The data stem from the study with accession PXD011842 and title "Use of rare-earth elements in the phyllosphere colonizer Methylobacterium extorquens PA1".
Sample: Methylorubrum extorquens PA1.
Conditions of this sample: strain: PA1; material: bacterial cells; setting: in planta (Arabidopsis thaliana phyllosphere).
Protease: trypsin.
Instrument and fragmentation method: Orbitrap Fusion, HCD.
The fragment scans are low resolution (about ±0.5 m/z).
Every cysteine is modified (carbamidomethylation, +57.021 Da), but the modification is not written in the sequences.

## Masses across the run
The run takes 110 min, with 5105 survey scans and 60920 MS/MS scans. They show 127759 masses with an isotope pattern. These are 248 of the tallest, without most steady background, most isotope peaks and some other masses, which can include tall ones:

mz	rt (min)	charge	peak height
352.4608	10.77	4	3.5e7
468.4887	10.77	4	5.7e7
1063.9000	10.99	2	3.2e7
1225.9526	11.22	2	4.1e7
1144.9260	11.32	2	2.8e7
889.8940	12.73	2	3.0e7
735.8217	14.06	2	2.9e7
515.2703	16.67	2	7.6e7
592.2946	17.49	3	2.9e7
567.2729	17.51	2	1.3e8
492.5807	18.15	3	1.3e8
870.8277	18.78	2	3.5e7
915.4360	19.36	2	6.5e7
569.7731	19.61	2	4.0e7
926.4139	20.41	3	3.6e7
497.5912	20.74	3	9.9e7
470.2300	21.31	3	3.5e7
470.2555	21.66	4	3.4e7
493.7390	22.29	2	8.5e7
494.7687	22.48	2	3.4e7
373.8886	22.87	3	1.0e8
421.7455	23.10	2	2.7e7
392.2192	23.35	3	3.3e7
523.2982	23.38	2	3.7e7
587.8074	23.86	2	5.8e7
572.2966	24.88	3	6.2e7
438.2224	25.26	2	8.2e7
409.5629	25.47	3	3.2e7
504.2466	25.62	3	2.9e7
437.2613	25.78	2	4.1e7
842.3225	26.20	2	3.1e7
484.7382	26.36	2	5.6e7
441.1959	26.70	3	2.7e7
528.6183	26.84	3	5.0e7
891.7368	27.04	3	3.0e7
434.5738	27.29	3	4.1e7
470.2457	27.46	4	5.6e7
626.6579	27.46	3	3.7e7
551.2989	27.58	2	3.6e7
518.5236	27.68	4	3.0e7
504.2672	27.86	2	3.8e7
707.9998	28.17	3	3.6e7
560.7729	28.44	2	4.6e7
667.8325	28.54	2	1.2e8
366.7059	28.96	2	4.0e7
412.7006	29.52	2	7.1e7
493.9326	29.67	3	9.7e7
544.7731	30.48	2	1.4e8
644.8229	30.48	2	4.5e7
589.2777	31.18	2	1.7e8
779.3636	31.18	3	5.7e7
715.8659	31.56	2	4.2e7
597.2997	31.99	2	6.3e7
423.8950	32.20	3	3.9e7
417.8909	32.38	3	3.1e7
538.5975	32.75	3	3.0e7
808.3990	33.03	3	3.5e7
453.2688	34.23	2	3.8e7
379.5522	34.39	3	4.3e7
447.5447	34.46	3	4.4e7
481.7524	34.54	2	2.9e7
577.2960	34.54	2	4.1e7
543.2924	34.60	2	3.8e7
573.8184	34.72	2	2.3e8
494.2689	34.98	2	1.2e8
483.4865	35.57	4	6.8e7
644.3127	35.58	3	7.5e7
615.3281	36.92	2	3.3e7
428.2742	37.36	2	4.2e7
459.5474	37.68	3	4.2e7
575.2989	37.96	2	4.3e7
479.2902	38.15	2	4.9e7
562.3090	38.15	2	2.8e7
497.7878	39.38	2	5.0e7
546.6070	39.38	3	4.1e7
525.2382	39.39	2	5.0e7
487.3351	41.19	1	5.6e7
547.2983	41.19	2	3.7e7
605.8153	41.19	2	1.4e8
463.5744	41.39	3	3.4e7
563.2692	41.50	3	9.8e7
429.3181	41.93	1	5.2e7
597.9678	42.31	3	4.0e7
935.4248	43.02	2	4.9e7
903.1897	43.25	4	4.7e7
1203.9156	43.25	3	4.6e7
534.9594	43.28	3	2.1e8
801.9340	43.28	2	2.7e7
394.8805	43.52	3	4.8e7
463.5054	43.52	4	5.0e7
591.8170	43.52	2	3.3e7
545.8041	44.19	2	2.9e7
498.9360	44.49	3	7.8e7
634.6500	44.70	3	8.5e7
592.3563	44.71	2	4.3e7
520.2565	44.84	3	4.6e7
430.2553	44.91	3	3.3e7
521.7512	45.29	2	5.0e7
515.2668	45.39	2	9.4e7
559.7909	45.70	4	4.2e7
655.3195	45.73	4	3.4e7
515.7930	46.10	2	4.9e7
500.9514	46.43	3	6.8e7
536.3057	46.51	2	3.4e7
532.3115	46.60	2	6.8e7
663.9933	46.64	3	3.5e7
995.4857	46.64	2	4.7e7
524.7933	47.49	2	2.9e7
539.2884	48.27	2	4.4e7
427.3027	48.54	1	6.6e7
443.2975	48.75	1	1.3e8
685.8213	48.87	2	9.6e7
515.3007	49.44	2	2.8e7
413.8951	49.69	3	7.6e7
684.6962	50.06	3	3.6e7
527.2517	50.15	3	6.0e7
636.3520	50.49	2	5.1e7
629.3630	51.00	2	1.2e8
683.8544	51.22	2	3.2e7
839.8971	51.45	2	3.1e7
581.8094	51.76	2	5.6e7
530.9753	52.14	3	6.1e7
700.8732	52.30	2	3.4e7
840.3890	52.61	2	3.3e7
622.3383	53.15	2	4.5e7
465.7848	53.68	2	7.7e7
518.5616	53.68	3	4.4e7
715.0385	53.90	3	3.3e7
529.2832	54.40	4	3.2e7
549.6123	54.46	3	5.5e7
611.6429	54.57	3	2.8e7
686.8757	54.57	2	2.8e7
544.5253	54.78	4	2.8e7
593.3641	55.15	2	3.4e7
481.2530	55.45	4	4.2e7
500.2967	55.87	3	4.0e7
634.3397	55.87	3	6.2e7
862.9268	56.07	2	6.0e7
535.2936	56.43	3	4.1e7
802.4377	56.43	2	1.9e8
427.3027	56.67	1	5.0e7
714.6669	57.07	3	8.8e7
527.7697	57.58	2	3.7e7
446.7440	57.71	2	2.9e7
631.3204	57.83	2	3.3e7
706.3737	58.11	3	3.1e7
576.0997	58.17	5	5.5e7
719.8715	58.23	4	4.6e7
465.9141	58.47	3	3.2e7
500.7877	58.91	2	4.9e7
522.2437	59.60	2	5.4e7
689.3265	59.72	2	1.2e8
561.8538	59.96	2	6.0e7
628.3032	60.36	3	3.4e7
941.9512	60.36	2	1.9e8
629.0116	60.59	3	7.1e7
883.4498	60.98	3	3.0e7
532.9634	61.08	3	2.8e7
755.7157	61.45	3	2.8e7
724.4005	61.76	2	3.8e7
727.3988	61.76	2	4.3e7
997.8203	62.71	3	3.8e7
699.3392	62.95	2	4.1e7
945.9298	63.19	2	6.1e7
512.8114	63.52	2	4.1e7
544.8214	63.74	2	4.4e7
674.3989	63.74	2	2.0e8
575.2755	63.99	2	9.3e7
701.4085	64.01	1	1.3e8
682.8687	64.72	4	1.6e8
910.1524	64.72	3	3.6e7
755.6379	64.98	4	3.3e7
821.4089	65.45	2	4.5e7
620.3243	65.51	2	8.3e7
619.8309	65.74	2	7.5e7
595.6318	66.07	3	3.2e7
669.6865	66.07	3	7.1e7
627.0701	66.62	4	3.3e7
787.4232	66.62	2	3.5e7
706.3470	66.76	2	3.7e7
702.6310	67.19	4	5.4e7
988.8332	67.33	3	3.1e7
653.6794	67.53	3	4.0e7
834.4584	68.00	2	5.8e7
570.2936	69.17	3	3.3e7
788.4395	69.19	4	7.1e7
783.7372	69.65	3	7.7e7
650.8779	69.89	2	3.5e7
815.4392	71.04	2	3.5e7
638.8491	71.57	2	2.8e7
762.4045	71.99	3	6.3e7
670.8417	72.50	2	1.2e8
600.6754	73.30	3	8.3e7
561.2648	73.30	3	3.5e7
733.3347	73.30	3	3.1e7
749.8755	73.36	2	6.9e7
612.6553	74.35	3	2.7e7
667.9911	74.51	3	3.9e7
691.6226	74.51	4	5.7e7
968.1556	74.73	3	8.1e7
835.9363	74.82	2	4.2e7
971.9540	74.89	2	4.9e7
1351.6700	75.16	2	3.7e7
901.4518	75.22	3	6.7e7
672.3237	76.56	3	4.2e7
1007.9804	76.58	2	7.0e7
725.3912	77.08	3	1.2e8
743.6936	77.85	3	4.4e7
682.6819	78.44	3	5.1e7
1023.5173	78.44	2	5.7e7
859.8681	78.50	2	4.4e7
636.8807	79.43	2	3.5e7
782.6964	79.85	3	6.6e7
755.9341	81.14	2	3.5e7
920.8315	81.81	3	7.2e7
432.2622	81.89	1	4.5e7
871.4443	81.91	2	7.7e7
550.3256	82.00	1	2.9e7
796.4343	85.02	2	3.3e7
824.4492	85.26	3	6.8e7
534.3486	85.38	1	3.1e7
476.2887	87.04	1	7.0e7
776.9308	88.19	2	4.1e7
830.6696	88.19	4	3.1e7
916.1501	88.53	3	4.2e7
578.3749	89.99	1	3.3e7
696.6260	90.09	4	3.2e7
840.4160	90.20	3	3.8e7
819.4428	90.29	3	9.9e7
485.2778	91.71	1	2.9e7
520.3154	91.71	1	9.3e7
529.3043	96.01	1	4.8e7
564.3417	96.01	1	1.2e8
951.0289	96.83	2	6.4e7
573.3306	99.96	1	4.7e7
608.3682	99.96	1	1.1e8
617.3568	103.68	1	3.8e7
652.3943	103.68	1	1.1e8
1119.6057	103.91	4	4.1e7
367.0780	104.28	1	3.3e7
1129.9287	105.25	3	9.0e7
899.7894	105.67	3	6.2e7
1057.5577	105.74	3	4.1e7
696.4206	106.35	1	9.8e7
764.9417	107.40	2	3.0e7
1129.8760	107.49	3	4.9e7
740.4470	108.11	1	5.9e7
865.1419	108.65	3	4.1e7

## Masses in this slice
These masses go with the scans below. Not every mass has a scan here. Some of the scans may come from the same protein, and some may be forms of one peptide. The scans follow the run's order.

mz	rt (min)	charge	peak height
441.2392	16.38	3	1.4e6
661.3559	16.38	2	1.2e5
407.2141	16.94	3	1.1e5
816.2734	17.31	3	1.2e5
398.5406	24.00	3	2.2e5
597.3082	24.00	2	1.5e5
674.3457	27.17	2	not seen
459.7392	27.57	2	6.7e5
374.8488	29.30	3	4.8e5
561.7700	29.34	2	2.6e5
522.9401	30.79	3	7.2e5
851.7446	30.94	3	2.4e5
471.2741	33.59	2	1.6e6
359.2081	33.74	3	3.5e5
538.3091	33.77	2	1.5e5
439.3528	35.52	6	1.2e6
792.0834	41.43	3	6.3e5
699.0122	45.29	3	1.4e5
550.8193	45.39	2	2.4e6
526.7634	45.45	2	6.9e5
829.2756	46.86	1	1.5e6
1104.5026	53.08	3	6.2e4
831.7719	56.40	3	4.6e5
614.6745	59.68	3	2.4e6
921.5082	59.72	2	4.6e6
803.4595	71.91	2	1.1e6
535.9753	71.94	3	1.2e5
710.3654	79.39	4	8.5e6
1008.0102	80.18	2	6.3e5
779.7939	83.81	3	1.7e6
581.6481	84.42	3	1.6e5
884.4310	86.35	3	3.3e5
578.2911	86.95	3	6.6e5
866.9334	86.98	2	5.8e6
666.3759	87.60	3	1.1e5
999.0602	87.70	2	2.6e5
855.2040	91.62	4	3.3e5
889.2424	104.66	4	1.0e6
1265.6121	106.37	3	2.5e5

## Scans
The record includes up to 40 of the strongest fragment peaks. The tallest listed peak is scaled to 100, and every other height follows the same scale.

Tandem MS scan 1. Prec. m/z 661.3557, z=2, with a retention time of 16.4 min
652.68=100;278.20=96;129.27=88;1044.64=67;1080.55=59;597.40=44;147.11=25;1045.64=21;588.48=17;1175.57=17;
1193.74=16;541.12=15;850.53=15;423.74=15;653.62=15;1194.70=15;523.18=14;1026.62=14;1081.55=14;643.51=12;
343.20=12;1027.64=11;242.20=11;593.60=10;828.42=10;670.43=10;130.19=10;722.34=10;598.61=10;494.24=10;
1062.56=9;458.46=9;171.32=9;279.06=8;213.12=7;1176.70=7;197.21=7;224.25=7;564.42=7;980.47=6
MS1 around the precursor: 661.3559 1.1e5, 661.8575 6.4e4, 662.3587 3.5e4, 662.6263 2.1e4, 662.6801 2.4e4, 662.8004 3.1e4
Leading candidate: KLTEKEVTDMK, secure
Matched peaks:
m/z 129.27: y1-H2O
m/z 147.11: y1
m/z 224.25: b2-H2O
m/z 242.20: b2
m/z 278.20: y2
m/z 343.20: b3
m/z 494.24: y4
m/z 541.12: y9++
m/z 588.48: b10++ or y10-H2O++
m/z 597.40: y10++
m/z 652.68: precursor-H2O++
m/z 722.34: y6
m/z 828.42: b7
m/z 850.53: y7
m/z 1026.62: b9-H2O
m/z 1044.64: b9
m/z 1045.64: b9 M+1
m/z 1062.56: y9-H2O
m/z 1080.55: y9
m/z 1081.55: y9 M+1
m/z 1175.57: b10
m/z 1193.74: y10
m/z 1194.70: y10 M+1

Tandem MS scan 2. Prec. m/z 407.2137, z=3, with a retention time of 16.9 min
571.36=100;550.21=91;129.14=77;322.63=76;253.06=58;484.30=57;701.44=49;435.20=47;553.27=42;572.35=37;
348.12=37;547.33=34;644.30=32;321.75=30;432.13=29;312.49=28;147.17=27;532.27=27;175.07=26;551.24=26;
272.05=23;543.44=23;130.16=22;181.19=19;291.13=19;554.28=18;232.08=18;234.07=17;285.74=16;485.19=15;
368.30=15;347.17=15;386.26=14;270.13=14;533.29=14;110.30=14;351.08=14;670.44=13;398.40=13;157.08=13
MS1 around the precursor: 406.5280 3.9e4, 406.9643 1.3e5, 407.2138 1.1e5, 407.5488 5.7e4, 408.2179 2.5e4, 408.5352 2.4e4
Leading candidate: IRVDSVDSGGSK, secure
Matched peaks:
m/z 129.14: y1-H2O
m/z 147.17: y1
m/z 234.07: y2
m/z 270.13: b2
m/z 291.13: y3
m/z 348.12: y4
m/z 435.20: y5
m/z 484.30: b4
m/z 485.19: b4 M+1
m/z 550.21: y6
m/z 551.24: y6 M+1
m/z 571.36: b5
m/z 572.35: b5 M+1
m/z 670.44: b6

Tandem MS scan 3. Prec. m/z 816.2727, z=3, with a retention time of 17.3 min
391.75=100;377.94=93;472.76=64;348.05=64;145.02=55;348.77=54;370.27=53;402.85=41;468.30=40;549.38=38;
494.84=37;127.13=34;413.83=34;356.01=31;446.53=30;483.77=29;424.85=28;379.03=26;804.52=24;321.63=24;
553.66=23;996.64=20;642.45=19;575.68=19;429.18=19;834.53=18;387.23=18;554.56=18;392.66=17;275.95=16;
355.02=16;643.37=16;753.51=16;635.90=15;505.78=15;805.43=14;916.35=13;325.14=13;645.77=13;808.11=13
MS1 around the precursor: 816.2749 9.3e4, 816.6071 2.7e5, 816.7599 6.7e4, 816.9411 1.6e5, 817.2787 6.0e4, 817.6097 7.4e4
Leading candidate: not identified

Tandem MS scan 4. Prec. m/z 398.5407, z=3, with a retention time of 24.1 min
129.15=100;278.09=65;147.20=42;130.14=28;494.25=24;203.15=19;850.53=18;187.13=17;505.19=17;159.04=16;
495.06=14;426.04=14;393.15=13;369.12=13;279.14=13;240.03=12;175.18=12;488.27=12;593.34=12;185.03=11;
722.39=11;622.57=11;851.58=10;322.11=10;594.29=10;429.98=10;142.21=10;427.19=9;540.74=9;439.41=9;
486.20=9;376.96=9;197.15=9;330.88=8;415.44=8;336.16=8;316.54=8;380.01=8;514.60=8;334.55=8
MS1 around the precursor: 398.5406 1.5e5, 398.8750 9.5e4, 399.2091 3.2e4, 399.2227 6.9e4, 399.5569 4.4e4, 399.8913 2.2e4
Relative to scan 1, the neutral mass is about 128.10 Da lighter. The peaks in common include scan 1's y1, y2, y4, y6, y7 and y9++.
Leading candidate: LTEKEVTDMK, secure
Matched peaks:
m/z 129.15: y1-H2O
m/z 147.20: y1
m/z 187.13: a2
m/z 197.15: b2-H2O or y3++
m/z 278.09: y2
m/z 393.15: y3
m/z 426.04: y7++
m/z 494.25: y4
m/z 540.74: y9++
m/z 593.34: y5
m/z 722.39: y6
m/z 850.53: y7
m/z 851.58: y7 M+1

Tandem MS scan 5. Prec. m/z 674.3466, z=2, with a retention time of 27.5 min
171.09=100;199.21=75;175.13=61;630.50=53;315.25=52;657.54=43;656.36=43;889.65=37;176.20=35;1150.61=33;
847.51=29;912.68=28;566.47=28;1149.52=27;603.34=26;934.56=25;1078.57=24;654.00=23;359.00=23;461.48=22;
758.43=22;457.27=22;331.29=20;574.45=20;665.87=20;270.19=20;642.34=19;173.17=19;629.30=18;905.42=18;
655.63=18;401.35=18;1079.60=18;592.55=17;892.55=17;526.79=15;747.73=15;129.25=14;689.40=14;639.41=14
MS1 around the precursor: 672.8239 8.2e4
Leading candidate: VVASGSSADLAASGR, secure
Matched peaks:
m/z 171.09: a2
m/z 175.13: y1
m/z 199.21: b2
m/z 270.19: b3
m/z 461.48: y5
m/z 566.47: y13-H2O++
m/z 574.45: y6
m/z 689.40: y7
m/z 847.51: y9
m/z 934.56: y10
m/z 1078.57: y12
m/z 1079.60: y12 M+1
m/z 1149.52: y13

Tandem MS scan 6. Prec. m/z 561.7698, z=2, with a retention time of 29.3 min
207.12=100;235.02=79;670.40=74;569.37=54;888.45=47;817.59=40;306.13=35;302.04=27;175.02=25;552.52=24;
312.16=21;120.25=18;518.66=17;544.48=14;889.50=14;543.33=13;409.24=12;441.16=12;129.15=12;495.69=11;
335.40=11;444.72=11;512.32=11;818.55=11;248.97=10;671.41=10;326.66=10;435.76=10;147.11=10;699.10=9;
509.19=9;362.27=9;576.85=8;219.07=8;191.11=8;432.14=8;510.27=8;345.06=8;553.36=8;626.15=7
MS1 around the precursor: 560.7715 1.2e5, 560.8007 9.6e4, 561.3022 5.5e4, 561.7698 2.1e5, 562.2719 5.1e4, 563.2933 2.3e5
Leading candidate: SFAFTGAEHR, secure
Matched peaks:
m/z 120.25: imm F
m/z 175.02: y1
m/z 207.12: a2
m/z 235.02: b2
m/z 306.13: b3
m/z 312.16: y2
m/z 409.24: y7++
m/z 441.16: y3
m/z 444.72: y8++
m/z 512.32: y4
m/z 569.37: y5
m/z 670.40: y6
m/z 671.41: y6 M+1
m/z 817.59: y7
m/z 818.55: y7 M+1
m/z 888.45: y8
m/z 889.50: y8 M+1

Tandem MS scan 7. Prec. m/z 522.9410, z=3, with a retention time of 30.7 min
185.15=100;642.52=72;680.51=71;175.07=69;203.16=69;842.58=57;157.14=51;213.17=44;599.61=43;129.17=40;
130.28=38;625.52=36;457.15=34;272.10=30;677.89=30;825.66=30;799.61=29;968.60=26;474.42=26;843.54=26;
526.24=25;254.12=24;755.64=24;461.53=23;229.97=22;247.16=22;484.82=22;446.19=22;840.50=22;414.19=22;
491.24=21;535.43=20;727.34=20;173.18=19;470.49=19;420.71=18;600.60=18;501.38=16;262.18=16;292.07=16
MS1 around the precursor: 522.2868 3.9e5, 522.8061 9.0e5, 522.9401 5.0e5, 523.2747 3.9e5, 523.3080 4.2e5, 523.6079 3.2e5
Leading candidate: IVGVETGACPHTAVR, secure
Matched peaks:
m/z 157.14: y1-H2O
m/z 173.18: y3++
m/z 175.07: y1
m/z 185.15: a2
m/z 213.17: b2
m/z 420.71: y7++
m/z 446.19: y4
m/z 470.49: a5
m/z 484.82: y9++
m/z 535.43: y10++
m/z 599.61: b6 or y11++
m/z 677.89: y13++
m/z 680.51: y6
m/z 727.34: y14++ or b8
m/z 840.50: y7
m/z 968.60: y9

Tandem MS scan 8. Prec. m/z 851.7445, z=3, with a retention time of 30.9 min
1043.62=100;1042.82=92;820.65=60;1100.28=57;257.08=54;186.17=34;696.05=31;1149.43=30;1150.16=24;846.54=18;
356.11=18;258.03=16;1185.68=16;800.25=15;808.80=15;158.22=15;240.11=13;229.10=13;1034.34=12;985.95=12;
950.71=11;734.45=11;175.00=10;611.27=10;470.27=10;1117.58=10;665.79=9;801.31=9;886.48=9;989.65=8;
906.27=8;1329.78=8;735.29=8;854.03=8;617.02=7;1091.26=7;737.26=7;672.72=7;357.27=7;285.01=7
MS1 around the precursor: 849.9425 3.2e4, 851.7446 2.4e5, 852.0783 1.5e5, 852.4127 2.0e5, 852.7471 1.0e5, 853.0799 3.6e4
Leading candidate: NAAVNPSAETPATPDKPSAGTQTGDR, secure
Matched peaks:
m/z 158.22: a2 or y1-NH3
m/z 175.00: y1
m/z 186.17: b2
m/z 229.10: a3
m/z 240.11: b3-NH3
m/z 257.08: b3
m/z 356.11: b4
m/z 470.27: b5
m/z 617.02: y12++
m/z 665.79: y13++
m/z 734.45: y7
m/z 800.25: y16++
m/z 906.27: y18-H2O++ or y18-NH3++
m/z 950.71: y19++
m/z 989.65: b21++ or y10
m/z 1034.34: b11-H2O or y21-NH3++
m/z 1042.82: y21++
m/z 1117.58: y11
m/z 1149.43: y23++
m/z 1329.78: y13

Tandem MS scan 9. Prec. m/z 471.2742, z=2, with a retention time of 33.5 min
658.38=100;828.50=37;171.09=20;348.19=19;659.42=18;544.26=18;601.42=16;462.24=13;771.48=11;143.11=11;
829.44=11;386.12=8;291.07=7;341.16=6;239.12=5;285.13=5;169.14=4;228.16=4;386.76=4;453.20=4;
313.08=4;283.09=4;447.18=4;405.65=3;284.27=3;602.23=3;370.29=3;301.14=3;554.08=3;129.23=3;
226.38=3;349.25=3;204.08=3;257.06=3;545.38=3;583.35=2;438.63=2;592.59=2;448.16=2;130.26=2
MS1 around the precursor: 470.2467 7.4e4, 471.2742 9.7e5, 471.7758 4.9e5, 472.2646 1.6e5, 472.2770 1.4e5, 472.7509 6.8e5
Leading candidate: IGIGGPVGSGK, secure
Matched peaks:
m/z 129.23: y1-H2O
m/z 143.11: a2
m/z 171.09: b2
m/z 204.08: y2
m/z 291.07: y3
m/z 301.14: y7++
m/z 313.08: a4
m/z 341.16: b4
m/z 348.19: y4
m/z 370.29: a5
m/z 447.18: y5
m/z 462.24: precursor-H2O++
m/z 544.26: y6
m/z 545.38: y6 M+1
m/z 583.35: y7-H2O
m/z 601.42: y7
m/z 602.23: y7 M+1
m/z 658.38: y8
m/z 659.42: y8 M+1
m/z 771.48: y9
m/z 828.50: y10
m/z 829.44: y10 M+1

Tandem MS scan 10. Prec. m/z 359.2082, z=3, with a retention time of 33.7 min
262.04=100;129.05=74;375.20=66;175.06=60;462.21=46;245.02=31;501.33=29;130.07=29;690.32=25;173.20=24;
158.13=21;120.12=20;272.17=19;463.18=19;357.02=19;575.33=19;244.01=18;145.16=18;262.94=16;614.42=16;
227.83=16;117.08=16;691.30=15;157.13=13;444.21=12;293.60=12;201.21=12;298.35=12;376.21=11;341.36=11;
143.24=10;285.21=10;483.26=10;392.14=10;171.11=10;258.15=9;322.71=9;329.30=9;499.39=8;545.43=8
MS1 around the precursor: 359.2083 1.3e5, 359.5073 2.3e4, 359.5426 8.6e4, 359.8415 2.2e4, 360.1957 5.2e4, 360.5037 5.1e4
Leading candidate: SGLKDLSISR, secure
Matched peaks:
m/z 117.08: a2
m/z 145.16: b2
m/z 175.06: y1
m/z 258.15: b3
m/z 262.04: y2
m/z 375.20: y3
m/z 376.21: y3 M+1
m/z 444.21: y4-H2O
m/z 462.21: y4
m/z 463.18: y4 M+1
m/z 483.26: b5-H2O
m/z 501.33: b5
m/z 575.33: y5
m/z 614.42: b6
m/z 690.32: y6

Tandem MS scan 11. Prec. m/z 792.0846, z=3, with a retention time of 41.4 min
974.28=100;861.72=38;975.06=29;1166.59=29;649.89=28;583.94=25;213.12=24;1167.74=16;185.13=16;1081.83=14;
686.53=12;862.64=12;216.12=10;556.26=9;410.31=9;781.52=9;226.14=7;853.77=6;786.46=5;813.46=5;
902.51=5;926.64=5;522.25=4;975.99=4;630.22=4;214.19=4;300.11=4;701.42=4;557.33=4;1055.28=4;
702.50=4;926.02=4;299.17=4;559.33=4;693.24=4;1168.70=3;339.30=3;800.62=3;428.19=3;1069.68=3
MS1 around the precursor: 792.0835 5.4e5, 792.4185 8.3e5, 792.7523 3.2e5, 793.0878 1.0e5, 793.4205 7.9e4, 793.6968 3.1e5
Leading candidate: VLSQPGAPDASGKPPATVAAETPGR, probable
Matched peaks:
m/z 185.13: a2
m/z 213.12: b2
m/z 216.12: y4++
m/z 300.11: b3
m/z 410.31: b4-H2O
m/z 428.19: b4
m/z 559.33: y5
m/z 583.94: y12++
m/z 630.22: y6
m/z 649.89: y21+++
m/z 686.53: y22-H2O+++
m/z 701.42: y7
m/z 861.72: y18++
m/z 974.28: y21++
m/z 1069.68: y11
m/z 1081.83: y23++
m/z 1166.59: y12
m/z 1167.74: y12 M+1

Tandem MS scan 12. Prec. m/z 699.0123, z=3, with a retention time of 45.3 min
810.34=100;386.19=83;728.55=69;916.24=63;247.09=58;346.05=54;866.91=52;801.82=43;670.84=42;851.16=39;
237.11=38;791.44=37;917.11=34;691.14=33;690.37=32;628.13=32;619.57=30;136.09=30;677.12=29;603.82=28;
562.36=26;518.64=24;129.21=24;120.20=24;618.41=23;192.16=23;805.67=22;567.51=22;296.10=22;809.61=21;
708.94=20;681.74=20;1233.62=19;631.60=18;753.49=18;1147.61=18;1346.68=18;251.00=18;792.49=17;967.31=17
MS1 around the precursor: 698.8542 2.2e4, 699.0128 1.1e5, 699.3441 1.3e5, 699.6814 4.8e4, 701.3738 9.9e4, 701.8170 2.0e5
Leading candidate: YTVIYDANQEQIRDPNR, probable
Matched peaks:
m/z 136.09: imm Y
m/z 237.11: a2
m/z 247.09: b2-H2O
m/z 251.00: y4++
m/z 386.19: y3
m/z 670.84: y11++
m/z 728.55: y12++
m/z 753.49: y6-NH3
m/z 810.34: y13++
m/z 866.91: y14++
m/z 916.24: y15++

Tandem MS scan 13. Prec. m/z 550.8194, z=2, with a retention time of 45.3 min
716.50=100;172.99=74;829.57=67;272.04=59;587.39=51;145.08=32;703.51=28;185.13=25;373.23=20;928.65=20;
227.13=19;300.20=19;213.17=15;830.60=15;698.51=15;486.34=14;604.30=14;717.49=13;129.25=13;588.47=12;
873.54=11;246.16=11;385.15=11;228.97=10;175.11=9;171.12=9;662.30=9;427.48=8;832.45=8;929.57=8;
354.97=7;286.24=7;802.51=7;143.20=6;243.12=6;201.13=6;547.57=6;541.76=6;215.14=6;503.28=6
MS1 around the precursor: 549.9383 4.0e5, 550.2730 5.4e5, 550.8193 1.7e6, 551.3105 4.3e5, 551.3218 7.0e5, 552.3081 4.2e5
Leading candidate: TAVIETITPR, secure
Matched peaks:
m/z 145.08: a2
m/z 172.99: b2
m/z 175.11: y1
m/z 272.04: b3 or y2
m/z 373.23: y3
m/z 385.15: b4
m/z 486.34: y4
m/z 541.76: precursor-H2O++
m/z 587.39: y5
m/z 588.47: y5 M+1
m/z 716.50: y6
m/z 717.49: y6 M+1
m/z 829.57: y7
m/z 830.60: y7 M+1
m/z 928.65: y8
m/z 929.57: y8 M+1

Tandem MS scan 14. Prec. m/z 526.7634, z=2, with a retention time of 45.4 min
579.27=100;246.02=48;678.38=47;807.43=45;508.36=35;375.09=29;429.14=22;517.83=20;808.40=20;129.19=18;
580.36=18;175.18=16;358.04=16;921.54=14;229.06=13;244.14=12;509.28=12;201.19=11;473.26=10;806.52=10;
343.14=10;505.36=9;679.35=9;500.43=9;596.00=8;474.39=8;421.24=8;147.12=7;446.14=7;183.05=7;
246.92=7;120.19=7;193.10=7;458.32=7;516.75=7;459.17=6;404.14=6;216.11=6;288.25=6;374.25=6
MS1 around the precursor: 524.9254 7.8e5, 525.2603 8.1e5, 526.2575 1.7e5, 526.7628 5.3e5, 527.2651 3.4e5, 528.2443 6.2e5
Leading candidate: MNEVASFVR, secure
Matched peaks:
m/z 120.19: imm F
m/z 175.18: y1
m/z 229.06: b2-NH3
m/z 246.02: b2
m/z 358.04: b3-NH3
m/z 375.09: b3
m/z 421.24: y3
m/z 446.14: a4
m/z 508.36: y4
m/z 509.28: y4 M+1
m/z 517.83: precursor-H2O++
m/z 579.27: y5
m/z 580.36: y5 M+1
m/z 678.38: y6
m/z 679.35: y6 M+1
m/z 807.43: y7
m/z 808.40: y7 M+1
m/z 921.54: y8

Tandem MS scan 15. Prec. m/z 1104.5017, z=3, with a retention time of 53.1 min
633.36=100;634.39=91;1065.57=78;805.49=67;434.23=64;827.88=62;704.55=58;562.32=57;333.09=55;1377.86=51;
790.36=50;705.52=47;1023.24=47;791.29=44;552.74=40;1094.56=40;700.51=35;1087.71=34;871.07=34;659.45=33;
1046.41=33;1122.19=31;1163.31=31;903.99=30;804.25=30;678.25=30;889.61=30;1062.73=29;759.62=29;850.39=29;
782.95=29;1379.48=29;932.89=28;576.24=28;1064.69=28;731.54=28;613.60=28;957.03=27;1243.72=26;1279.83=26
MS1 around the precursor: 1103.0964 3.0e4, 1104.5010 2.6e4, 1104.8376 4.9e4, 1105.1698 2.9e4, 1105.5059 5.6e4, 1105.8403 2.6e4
Leading candidate: unidentified

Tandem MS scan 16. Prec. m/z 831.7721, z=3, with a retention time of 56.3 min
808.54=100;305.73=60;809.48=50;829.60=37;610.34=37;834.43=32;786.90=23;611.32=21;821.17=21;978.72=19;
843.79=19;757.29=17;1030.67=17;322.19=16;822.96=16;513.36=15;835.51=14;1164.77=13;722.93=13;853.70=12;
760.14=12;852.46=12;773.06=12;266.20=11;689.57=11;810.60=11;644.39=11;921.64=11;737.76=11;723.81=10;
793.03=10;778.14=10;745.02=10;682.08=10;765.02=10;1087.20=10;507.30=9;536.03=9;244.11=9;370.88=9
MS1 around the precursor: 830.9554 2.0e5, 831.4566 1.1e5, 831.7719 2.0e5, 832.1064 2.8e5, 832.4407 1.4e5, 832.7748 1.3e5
Leading candidate: PETKPAPLPPATEDAGLPTPPSPGR, probable
Matched peaks:
m/z 305.73: y6++
m/z 513.36: y5
m/z 610.34: y6
m/z 722.93: b14++ or y22+++
m/z 773.06: y16-H2O++
m/z 778.14: b16-H2O++
m/z 786.90: b16++
m/z 808.54: y8
m/z 809.48: y8 M+1
m/z 834.43: b8
m/z 835.51: b8 M+1
m/z 843.79: b17++
m/z 921.64: y9
m/z 978.72: y10
m/z 1030.67: b21-H2O++
m/z 1164.77: y12

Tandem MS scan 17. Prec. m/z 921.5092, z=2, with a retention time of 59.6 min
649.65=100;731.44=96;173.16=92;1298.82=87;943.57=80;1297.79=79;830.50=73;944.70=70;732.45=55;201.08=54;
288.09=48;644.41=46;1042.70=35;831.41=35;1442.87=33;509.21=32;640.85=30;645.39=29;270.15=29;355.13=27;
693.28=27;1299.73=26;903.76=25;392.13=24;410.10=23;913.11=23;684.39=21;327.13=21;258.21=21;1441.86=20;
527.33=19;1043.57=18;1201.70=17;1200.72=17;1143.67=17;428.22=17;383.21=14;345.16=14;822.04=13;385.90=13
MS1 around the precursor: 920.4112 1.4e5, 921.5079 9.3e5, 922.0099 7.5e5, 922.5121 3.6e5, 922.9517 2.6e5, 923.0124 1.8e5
Leading candidate: TVSIGSPGTVLVSGGQQVR, secure
Matched peaks:
m/z 173.16: a2
m/z 201.08: b2
m/z 270.15: b3-H2O
m/z 288.09: b3
m/z 383.21: b4-H2O
m/z 527.33: b6-H2O
m/z 644.41: y6
m/z 649.65: y13++
m/z 693.28: y14++
m/z 731.44: y7
m/z 732.45: y7 M+1
m/z 830.50: y8
m/z 831.41: y8 M+1
m/z 943.57: y9
m/z 1042.70: y10
m/z 1043.57: y10 M+1
m/z 1143.67: y11
m/z 1200.72: y12
m/z 1297.79: y13
m/z 1441.86: y15

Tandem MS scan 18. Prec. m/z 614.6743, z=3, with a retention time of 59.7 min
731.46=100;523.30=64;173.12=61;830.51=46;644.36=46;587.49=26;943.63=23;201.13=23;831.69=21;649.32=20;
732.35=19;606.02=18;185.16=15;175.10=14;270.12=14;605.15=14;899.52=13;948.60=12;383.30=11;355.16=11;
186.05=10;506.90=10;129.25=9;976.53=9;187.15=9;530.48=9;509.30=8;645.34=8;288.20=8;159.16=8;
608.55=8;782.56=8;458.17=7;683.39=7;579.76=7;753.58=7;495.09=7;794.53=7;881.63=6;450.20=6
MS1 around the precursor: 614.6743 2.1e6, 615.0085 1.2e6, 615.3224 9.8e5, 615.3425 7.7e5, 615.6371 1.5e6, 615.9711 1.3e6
The same neutral mass as scan 17, at another charge and at about the same time. Recurring here: scan 17's b2, b3, y6, y7, y8, y9 and y13++.
Leading candidate: TVSIGSPGTVLVSGGQQVR, secure
Matched peaks:
m/z 173.12: a2
m/z 175.10: y1
m/z 201.13: b2
m/z 270.12: b3-H2O
m/z 288.20: b3
m/z 383.30: b4-H2O
m/z 450.20: b10++
m/z 458.17: b5
m/z 506.90: b11++
m/z 530.48: y4
m/z 587.49: y5
m/z 644.36: y6
m/z 645.34: y6 M+1
m/z 649.32: y13++
m/z 731.46: y7
m/z 732.35: y7 M+1
m/z 782.56: b9-H2O
m/z 830.51: y8
m/z 831.69: y8 M+1
m/z 881.63: b10-H2O
m/z 899.52: b10
m/z 943.63: y9

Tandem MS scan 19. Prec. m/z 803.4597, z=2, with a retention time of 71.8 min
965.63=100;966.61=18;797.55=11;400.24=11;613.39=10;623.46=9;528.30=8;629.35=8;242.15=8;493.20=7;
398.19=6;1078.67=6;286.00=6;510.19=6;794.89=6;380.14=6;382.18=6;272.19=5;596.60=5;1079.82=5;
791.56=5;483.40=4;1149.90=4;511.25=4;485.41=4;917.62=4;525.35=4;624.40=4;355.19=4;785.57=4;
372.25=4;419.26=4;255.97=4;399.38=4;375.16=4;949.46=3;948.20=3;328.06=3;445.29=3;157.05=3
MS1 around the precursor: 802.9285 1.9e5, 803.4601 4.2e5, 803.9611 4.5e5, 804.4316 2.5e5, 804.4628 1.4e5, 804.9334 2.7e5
Leading candidate: LQGGTALPAPAPIFPR, secure
Matched peaks:
m/z 157.05: y1-H2O
m/z 242.15: b2
m/z 272.19: y2
m/z 419.26: y3
m/z 483.40: y9++
m/z 510.19: b6-H2O
m/z 528.30: b6
m/z 613.39: a7
m/z 623.46: b7-H2O
m/z 629.35: y5
m/z 791.56: b9-H2O
m/z 797.55: y7
m/z 965.63: y9
m/z 966.61: y9 M+1
m/z 1078.67: y10
m/z 1079.82: y10 M+1

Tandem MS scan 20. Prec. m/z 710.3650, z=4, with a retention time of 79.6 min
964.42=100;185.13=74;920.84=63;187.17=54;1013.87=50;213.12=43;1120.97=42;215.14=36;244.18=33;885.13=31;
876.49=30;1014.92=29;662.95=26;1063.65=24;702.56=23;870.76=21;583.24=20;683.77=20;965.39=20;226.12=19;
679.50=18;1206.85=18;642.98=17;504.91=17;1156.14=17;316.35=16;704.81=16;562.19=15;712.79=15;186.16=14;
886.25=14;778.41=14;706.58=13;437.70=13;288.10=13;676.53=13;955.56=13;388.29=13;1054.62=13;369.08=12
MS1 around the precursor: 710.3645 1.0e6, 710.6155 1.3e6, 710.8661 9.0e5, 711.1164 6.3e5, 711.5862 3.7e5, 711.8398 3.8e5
Leading candidate: no peptide assigned

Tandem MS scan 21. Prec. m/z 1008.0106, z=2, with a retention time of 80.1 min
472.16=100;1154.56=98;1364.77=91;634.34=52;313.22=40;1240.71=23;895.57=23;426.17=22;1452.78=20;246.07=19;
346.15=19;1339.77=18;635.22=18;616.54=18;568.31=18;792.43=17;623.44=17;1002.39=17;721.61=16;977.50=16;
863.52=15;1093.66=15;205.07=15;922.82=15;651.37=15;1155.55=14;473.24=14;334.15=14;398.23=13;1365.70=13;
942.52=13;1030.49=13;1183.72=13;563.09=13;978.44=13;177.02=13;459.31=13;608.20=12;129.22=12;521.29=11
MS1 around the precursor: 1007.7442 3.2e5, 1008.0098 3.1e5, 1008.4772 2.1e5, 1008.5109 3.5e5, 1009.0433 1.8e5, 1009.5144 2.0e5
Leading candidate: GPAPTNLPIPPYAFESDTK, uncertain
Matched peaks:
m/z 129.22: y1-H2O
m/z 346.15: y3-NH3
m/z 521.29: b6-NH3
m/z 623.44: a7
m/z 634.34: y11++ or b7-NH3
m/z 651.37: b7
m/z 895.57: y16++
m/z 942.52: y8-H2O
m/z 1154.56: y10
m/z 1155.55: y10 M+1
m/z 1364.77: y12
m/z 1365.70: y12 M+1

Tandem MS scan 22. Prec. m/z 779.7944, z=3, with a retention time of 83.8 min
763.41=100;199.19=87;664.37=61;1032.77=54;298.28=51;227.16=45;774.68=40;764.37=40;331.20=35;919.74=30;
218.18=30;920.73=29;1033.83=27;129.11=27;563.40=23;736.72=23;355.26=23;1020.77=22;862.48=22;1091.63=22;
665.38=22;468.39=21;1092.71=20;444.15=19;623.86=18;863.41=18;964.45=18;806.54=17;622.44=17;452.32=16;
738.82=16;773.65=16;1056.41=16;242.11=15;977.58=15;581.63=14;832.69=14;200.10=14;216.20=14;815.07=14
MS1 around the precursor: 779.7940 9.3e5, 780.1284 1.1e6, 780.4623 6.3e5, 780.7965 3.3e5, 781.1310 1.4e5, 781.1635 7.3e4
Leading candidate: LIALGIKPLIITNDVVTTEDAK, secure
Matched peaks:
m/z 129.11: y1-H2O
m/z 199.19: a2
m/z 218.18: y2
m/z 227.16: b2
m/z 298.28: b3
m/z 355.26: b7++
m/z 468.39: b5
m/z 563.40: y5 or b6-H2O
m/z 623.86: b12++
m/z 664.37: y6
m/z 665.38: y6 M+1
m/z 738.82: b14++
m/z 763.41: y7
m/z 764.37: y7 M+1
m/z 806.54: b8
m/z 815.07: y15++
m/z 862.48: y8
m/z 919.74: b9
m/z 964.45: y18++
m/z 977.58: y9
m/z 1020.77: y19++
m/z 1032.77: b10
m/z 1033.83: b10 M+1
m/z 1056.41: y20++
m/z 1091.63: y10

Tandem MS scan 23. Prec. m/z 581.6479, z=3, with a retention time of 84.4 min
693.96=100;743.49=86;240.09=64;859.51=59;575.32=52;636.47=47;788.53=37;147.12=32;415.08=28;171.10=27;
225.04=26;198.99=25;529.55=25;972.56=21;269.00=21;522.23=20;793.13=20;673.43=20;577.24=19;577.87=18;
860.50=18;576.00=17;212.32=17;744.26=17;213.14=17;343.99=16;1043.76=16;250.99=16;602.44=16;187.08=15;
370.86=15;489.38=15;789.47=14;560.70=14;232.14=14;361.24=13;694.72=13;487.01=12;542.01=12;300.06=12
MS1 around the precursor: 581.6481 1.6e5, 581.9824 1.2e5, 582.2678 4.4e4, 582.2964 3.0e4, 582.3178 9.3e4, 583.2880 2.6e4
Leading candidate: GTVVDLDALADALKEGR, secure
Matched peaks:
m/z 232.14: y2
m/z 240.09: b3-H2O
m/z 361.24: y3
m/z 487.01: y9++
m/z 489.38: y4
m/z 522.23: y10++
m/z 576.00: precursor-H2O+++
m/z 602.44: y5
m/z 636.47: y12++
m/z 673.43: y6
m/z 693.96: y13++
m/z 743.49: y14++
m/z 788.53: y7
m/z 789.47: y7 M+1
m/z 793.13: y15++
m/z 859.51: y8
m/z 860.50: y8 M+1
m/z 972.56: y9
m/z 1043.76: y10

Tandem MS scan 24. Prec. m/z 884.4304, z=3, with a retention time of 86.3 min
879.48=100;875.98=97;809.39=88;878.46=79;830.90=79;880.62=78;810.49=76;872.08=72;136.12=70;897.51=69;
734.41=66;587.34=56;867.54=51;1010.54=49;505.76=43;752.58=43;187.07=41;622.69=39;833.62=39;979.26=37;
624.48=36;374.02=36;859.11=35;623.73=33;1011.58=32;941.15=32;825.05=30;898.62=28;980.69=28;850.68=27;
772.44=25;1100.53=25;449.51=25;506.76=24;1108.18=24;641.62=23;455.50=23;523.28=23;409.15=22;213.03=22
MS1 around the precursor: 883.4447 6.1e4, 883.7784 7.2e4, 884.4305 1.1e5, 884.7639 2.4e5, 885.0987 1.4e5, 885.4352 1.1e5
Leading candidate: HAEPDALYLYALDAEGLGQSYQAR, probable
Matched peaks:
m/z 136.12: imm Y
m/z 374.02: y3
m/z 449.51: b8++
m/z 505.76: b9++
m/z 587.34: b10++
m/z 624.48: y5
m/z 734.41: b7
m/z 752.58: y6
m/z 772.44: b14++
m/z 809.39: y7
m/z 897.51: b8
m/z 898.62: b8 M+1
m/z 979.26: y9
m/z 1010.54: b9
m/z 1011.58: b9 M+1
m/z 1100.53: y20-NH3++ or y20-H2O++

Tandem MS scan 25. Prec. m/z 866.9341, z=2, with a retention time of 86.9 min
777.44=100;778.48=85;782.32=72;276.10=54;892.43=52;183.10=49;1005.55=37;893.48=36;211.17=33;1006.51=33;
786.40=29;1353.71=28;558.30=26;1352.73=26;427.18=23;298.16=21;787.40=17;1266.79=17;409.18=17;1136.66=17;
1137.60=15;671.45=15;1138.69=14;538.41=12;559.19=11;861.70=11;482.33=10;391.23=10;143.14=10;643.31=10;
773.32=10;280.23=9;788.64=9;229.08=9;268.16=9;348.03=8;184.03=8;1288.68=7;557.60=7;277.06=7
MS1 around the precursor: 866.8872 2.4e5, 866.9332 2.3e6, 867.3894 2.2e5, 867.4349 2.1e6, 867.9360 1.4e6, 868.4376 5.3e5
Leading candidate: AVPLSEMIDPAAFDTR, secure
Matched peaks:
m/z 143.14: a2
m/z 268.16: b3
m/z 276.10: y2
m/z 391.23: y3
m/z 538.41: y4
m/z 777.44: y7
m/z 782.32: y14++
m/z 892.43: y8
m/z 893.48: y8 M+1
m/z 1005.55: y9
m/z 1136.66: y10
m/z 1352.73: y12

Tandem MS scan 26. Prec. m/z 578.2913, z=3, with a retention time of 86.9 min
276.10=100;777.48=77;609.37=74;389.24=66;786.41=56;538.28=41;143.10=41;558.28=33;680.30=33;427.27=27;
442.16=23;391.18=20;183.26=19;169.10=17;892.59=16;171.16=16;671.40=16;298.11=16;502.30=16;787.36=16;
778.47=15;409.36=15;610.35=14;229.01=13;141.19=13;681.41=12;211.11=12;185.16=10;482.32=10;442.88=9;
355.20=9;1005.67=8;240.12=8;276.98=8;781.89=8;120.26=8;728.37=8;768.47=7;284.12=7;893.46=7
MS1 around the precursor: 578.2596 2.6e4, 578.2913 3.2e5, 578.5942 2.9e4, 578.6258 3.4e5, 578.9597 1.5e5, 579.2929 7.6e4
Same neutral mass as scan 25, in a different charge state and at about the same time. The peaks in common include scan 25's y2, y3, y4, y7, y8, y9 and y14++.
Leading candidate: AVPLSEMIDPAAFDTR, secure
Matched peaks:
m/z 120.26: imm F
m/z 143.10: a2
m/z 171.16: b2
m/z 240.12: a3
m/z 276.10: y2
m/z 389.24: y7++
m/z 391.18: y3
m/z 538.28: y4
m/z 609.37: y5
m/z 610.35: y5 M+1
m/z 680.30: y6
m/z 681.41: y6 M+1
m/z 728.37: b7
m/z 777.48: y7
m/z 778.47: y7 M+1
m/z 781.89: y14++
m/z 892.59: y8
m/z 893.46: y8 M+1
m/z 1005.67: y9

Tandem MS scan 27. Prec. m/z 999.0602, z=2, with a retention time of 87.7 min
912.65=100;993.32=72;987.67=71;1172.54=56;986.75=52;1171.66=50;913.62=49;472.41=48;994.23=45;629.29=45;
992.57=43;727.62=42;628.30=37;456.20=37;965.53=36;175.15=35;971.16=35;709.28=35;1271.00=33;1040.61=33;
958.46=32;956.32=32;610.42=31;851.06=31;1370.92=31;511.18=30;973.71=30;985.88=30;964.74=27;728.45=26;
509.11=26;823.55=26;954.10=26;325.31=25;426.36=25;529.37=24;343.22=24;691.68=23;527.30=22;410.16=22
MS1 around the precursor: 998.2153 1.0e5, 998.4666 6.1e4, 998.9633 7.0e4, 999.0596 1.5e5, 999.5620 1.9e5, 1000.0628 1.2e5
Leading candidate: TAVAEGVVVMQPETLALIR, secure
Matched peaks:
m/z 175.15: y1
m/z 325.31: b4-H2O
m/z 343.22: b4
m/z 472.41: y4 or b5
m/z 511.18: b6-H2O
m/z 529.37: b6
m/z 610.42: b7-H2O
m/z 628.30: b7
m/z 727.62: b8
m/z 912.65: y8
m/z 913.62: y8 M+1
m/z 1040.61: y9
m/z 1171.66: y10
m/z 1271.00: y11

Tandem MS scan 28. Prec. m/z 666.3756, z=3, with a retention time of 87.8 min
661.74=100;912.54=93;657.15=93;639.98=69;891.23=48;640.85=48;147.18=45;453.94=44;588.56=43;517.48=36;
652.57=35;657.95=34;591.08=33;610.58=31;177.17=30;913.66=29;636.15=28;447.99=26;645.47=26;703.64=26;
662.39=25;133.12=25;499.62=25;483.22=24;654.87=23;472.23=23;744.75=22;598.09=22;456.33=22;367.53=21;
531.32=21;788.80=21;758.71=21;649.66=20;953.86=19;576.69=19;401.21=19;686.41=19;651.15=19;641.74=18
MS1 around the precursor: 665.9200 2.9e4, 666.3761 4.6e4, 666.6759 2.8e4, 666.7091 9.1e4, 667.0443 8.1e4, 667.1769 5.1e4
Leading candidate: TAVAEGVVVMQPETLALIR, probable
Matched peaks:
m/z 401.21: y3
m/z 472.23: y4 or b5
m/z 636.15: y11++
m/z 686.41: y6
m/z 912.54: y8
m/z 913.66: y8 M+1

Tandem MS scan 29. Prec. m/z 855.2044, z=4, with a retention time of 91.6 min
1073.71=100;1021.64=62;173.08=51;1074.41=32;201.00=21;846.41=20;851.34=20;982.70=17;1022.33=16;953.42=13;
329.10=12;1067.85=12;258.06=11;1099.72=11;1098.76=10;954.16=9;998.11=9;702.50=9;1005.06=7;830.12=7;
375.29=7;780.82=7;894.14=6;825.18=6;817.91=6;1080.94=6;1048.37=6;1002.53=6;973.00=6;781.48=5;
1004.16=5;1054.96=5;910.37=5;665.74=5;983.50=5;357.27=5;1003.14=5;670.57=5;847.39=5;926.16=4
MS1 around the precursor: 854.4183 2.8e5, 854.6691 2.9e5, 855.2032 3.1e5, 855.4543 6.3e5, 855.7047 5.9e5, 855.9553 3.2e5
Leading candidate: no reliable match

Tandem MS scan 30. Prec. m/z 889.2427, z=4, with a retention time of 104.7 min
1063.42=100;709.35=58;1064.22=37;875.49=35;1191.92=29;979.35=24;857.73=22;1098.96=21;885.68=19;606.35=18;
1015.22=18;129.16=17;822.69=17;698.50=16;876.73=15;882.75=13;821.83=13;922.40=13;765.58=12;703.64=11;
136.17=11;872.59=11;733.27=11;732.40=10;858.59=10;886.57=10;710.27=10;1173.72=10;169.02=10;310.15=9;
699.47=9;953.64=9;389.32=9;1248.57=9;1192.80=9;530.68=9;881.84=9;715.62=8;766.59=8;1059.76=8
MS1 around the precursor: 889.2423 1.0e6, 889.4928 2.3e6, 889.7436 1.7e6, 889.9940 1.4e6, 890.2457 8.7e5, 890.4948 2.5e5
Leading candidate: FKLPVLPTYLGEAPANEALATALGLKPGDLGFNR, probable
Matched peaks:
m/z 136.17: imm Y
m/z 389.32: b3
m/z 530.68: b9++
m/z 606.35: y5
m/z 698.50: b6
m/z 699.47: b6 M+1
m/z 709.35: y21+++
m/z 715.62: b13++
m/z 765.58: y15++
m/z 857.73: y17++
m/z 875.49: y8
m/z 922.40: y18++
m/z 979.35: y19++
m/z 1059.76: b9
m/z 1063.42: y21++
m/z 1098.96: y22++ or b21++
m/z 1173.72: y11
m/z 1191.92: y24++
m/z 1248.57: y25++

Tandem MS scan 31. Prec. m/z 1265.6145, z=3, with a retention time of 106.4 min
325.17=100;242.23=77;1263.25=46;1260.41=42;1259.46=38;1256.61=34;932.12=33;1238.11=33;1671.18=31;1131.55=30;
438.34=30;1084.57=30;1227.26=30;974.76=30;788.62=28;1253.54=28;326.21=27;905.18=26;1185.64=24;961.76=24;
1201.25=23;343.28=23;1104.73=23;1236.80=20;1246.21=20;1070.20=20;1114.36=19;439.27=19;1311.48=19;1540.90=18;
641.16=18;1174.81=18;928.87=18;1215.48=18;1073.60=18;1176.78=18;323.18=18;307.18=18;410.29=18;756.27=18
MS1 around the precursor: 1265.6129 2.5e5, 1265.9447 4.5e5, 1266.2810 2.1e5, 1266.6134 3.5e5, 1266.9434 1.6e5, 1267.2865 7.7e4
Leading candidate: none found

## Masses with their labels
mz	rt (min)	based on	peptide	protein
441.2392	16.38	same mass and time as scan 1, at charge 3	KLTEKEVTDMK	petA
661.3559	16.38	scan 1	KLTEKEVTDMK	petA
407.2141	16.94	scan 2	IRVDSVDSGGSK	Putative peptidoglycan-binding LysM (A0A2N9AIC0)
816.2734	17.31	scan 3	unassigned	-
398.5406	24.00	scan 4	LTEKEVTDMK	petA
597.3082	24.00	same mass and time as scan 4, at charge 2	LTEKEVTDMK	petA
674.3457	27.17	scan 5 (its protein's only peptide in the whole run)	VVASGSSADLAASGR	ABC transporter ATP-binding protein (A0AAX3WD22) (rests on one peptide)
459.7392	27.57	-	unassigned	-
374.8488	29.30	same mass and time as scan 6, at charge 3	SFAFTGAEHR	metG
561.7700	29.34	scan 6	SFAFTGAEHR	metG
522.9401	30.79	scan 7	IVGVETGACPHTAVR	ureG2
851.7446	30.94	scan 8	NAAVNPSAETPATPDKPSAGTQTGDR	Putative peptidoglycan-binding LysM (A0A2N9AIC0)
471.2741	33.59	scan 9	IGIGGPVGSGK	ureG2
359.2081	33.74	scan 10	SGLKDLSISR	metG
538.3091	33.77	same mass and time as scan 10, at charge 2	SGLKDLSISR	metG
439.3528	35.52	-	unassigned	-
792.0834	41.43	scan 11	VLSQPGAPDASGKPPATVAAETPGR	Putative peptidoglycan-binding LysM (A0A2N9AIC0)
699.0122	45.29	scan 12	YTVIYDANQEQIRDPNR	Putative peptidoglycan-binding LysM (A0A2N9AIC0)
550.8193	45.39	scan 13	TAVIETITPR	ureG2
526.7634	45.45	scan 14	MNEVASFVR	metG
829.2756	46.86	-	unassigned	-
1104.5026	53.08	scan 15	unassigned	-
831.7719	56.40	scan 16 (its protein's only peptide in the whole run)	PETKPAPLPPATEDAGLPTPPSPGR	Uncharacterized protein (A0A2N9AKB2) (rests on one peptide)
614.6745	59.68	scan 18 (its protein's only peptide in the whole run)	TVSIGSPGTVLVSGGQQVR	Porin family protein (A0A1P8QT12) (rests on one peptide)
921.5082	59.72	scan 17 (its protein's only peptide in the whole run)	TVSIGSPGTVLVSGGQQVR	Porin family protein (A0A1P8QT12) (rests on one peptide)
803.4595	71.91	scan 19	LQGGTALPAPAPIFPR	metG
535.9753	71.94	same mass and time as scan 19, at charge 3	LQGGTALPAPAPIFPR	metG
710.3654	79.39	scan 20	unassigned	-
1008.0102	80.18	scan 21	GPAPTNLPIPPYAFESDTK (uncertain)	petA, if the peptide is right
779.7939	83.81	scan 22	LIALGIKPLIITNDVVTTEDAK	ureG2
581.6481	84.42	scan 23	GTVVDLDALADALKEGR	D-3-phosphoglycerate dehydrogenase (A0A1S1P408)
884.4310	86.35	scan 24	HAEPDALYLYALDAEGLGQSYQAR	PhzF family phenazine biosynthesis protein (A0AAX3W8X9)
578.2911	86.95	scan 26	AVPLSEMIDPAAFDTR	petA
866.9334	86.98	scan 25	AVPLSEMIDPAAFDTR	petA
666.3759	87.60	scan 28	TAVAEGVVVMQPETLALIR	moaC
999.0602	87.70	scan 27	TAVAEGVVVMQPETLALIR	moaC
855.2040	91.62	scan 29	unassigned	-
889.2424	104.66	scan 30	FKLPVLPTYLGEAPANEALATALGLKPGDLGFNR	PhzF family phenazine biosynthesis protein (A0AAX3W8X9)
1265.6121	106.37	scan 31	unassigned	-

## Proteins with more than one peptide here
- Scans 1, 4, 25 and 26: 3 peptides of Ubiquinol-cytochrome c reductase iron-sulfur subunit (petA, A0A1S1PAB1, Methylorubrum extorquens). These scans cover residues 76-102 of its 182 residues. Scan 21 may belong here too.
- Scans 2, 8, 11 and 12: 4 peptides of Putative peptidoglycan-binding LysM (TK0001_0459, A0A2N9AIC0, Methylorubrum extorquens). These scans cover residues 36-61, 204-228, 312-323 and 466-482 of its 511 residues.
- Scans 6, 10, 14 and 19: 4 peptides of Methionine--tRNA ligase (metG, A0A2N9AL13, Methylorubrum extorquens). These scans cover residues 198-216 and 489-514 of its 522 residues.
- Scans 7, 9, 13 and 22: 4 peptides of Urease accessory protein UreG 2 (ureG2, A9W297, Methylorubrum extorquens). These scans cover residues 7-49 and 64-78 of its 215 residues.
- Scans 24 and 30: 2 peptides of PhzF family phenazine biosynthesis protein (KEC54_15050, A0AAX3W8X9, Methylorubrum extorquens). These scans cover residues 131-164 and 203-226 of its 309 residues.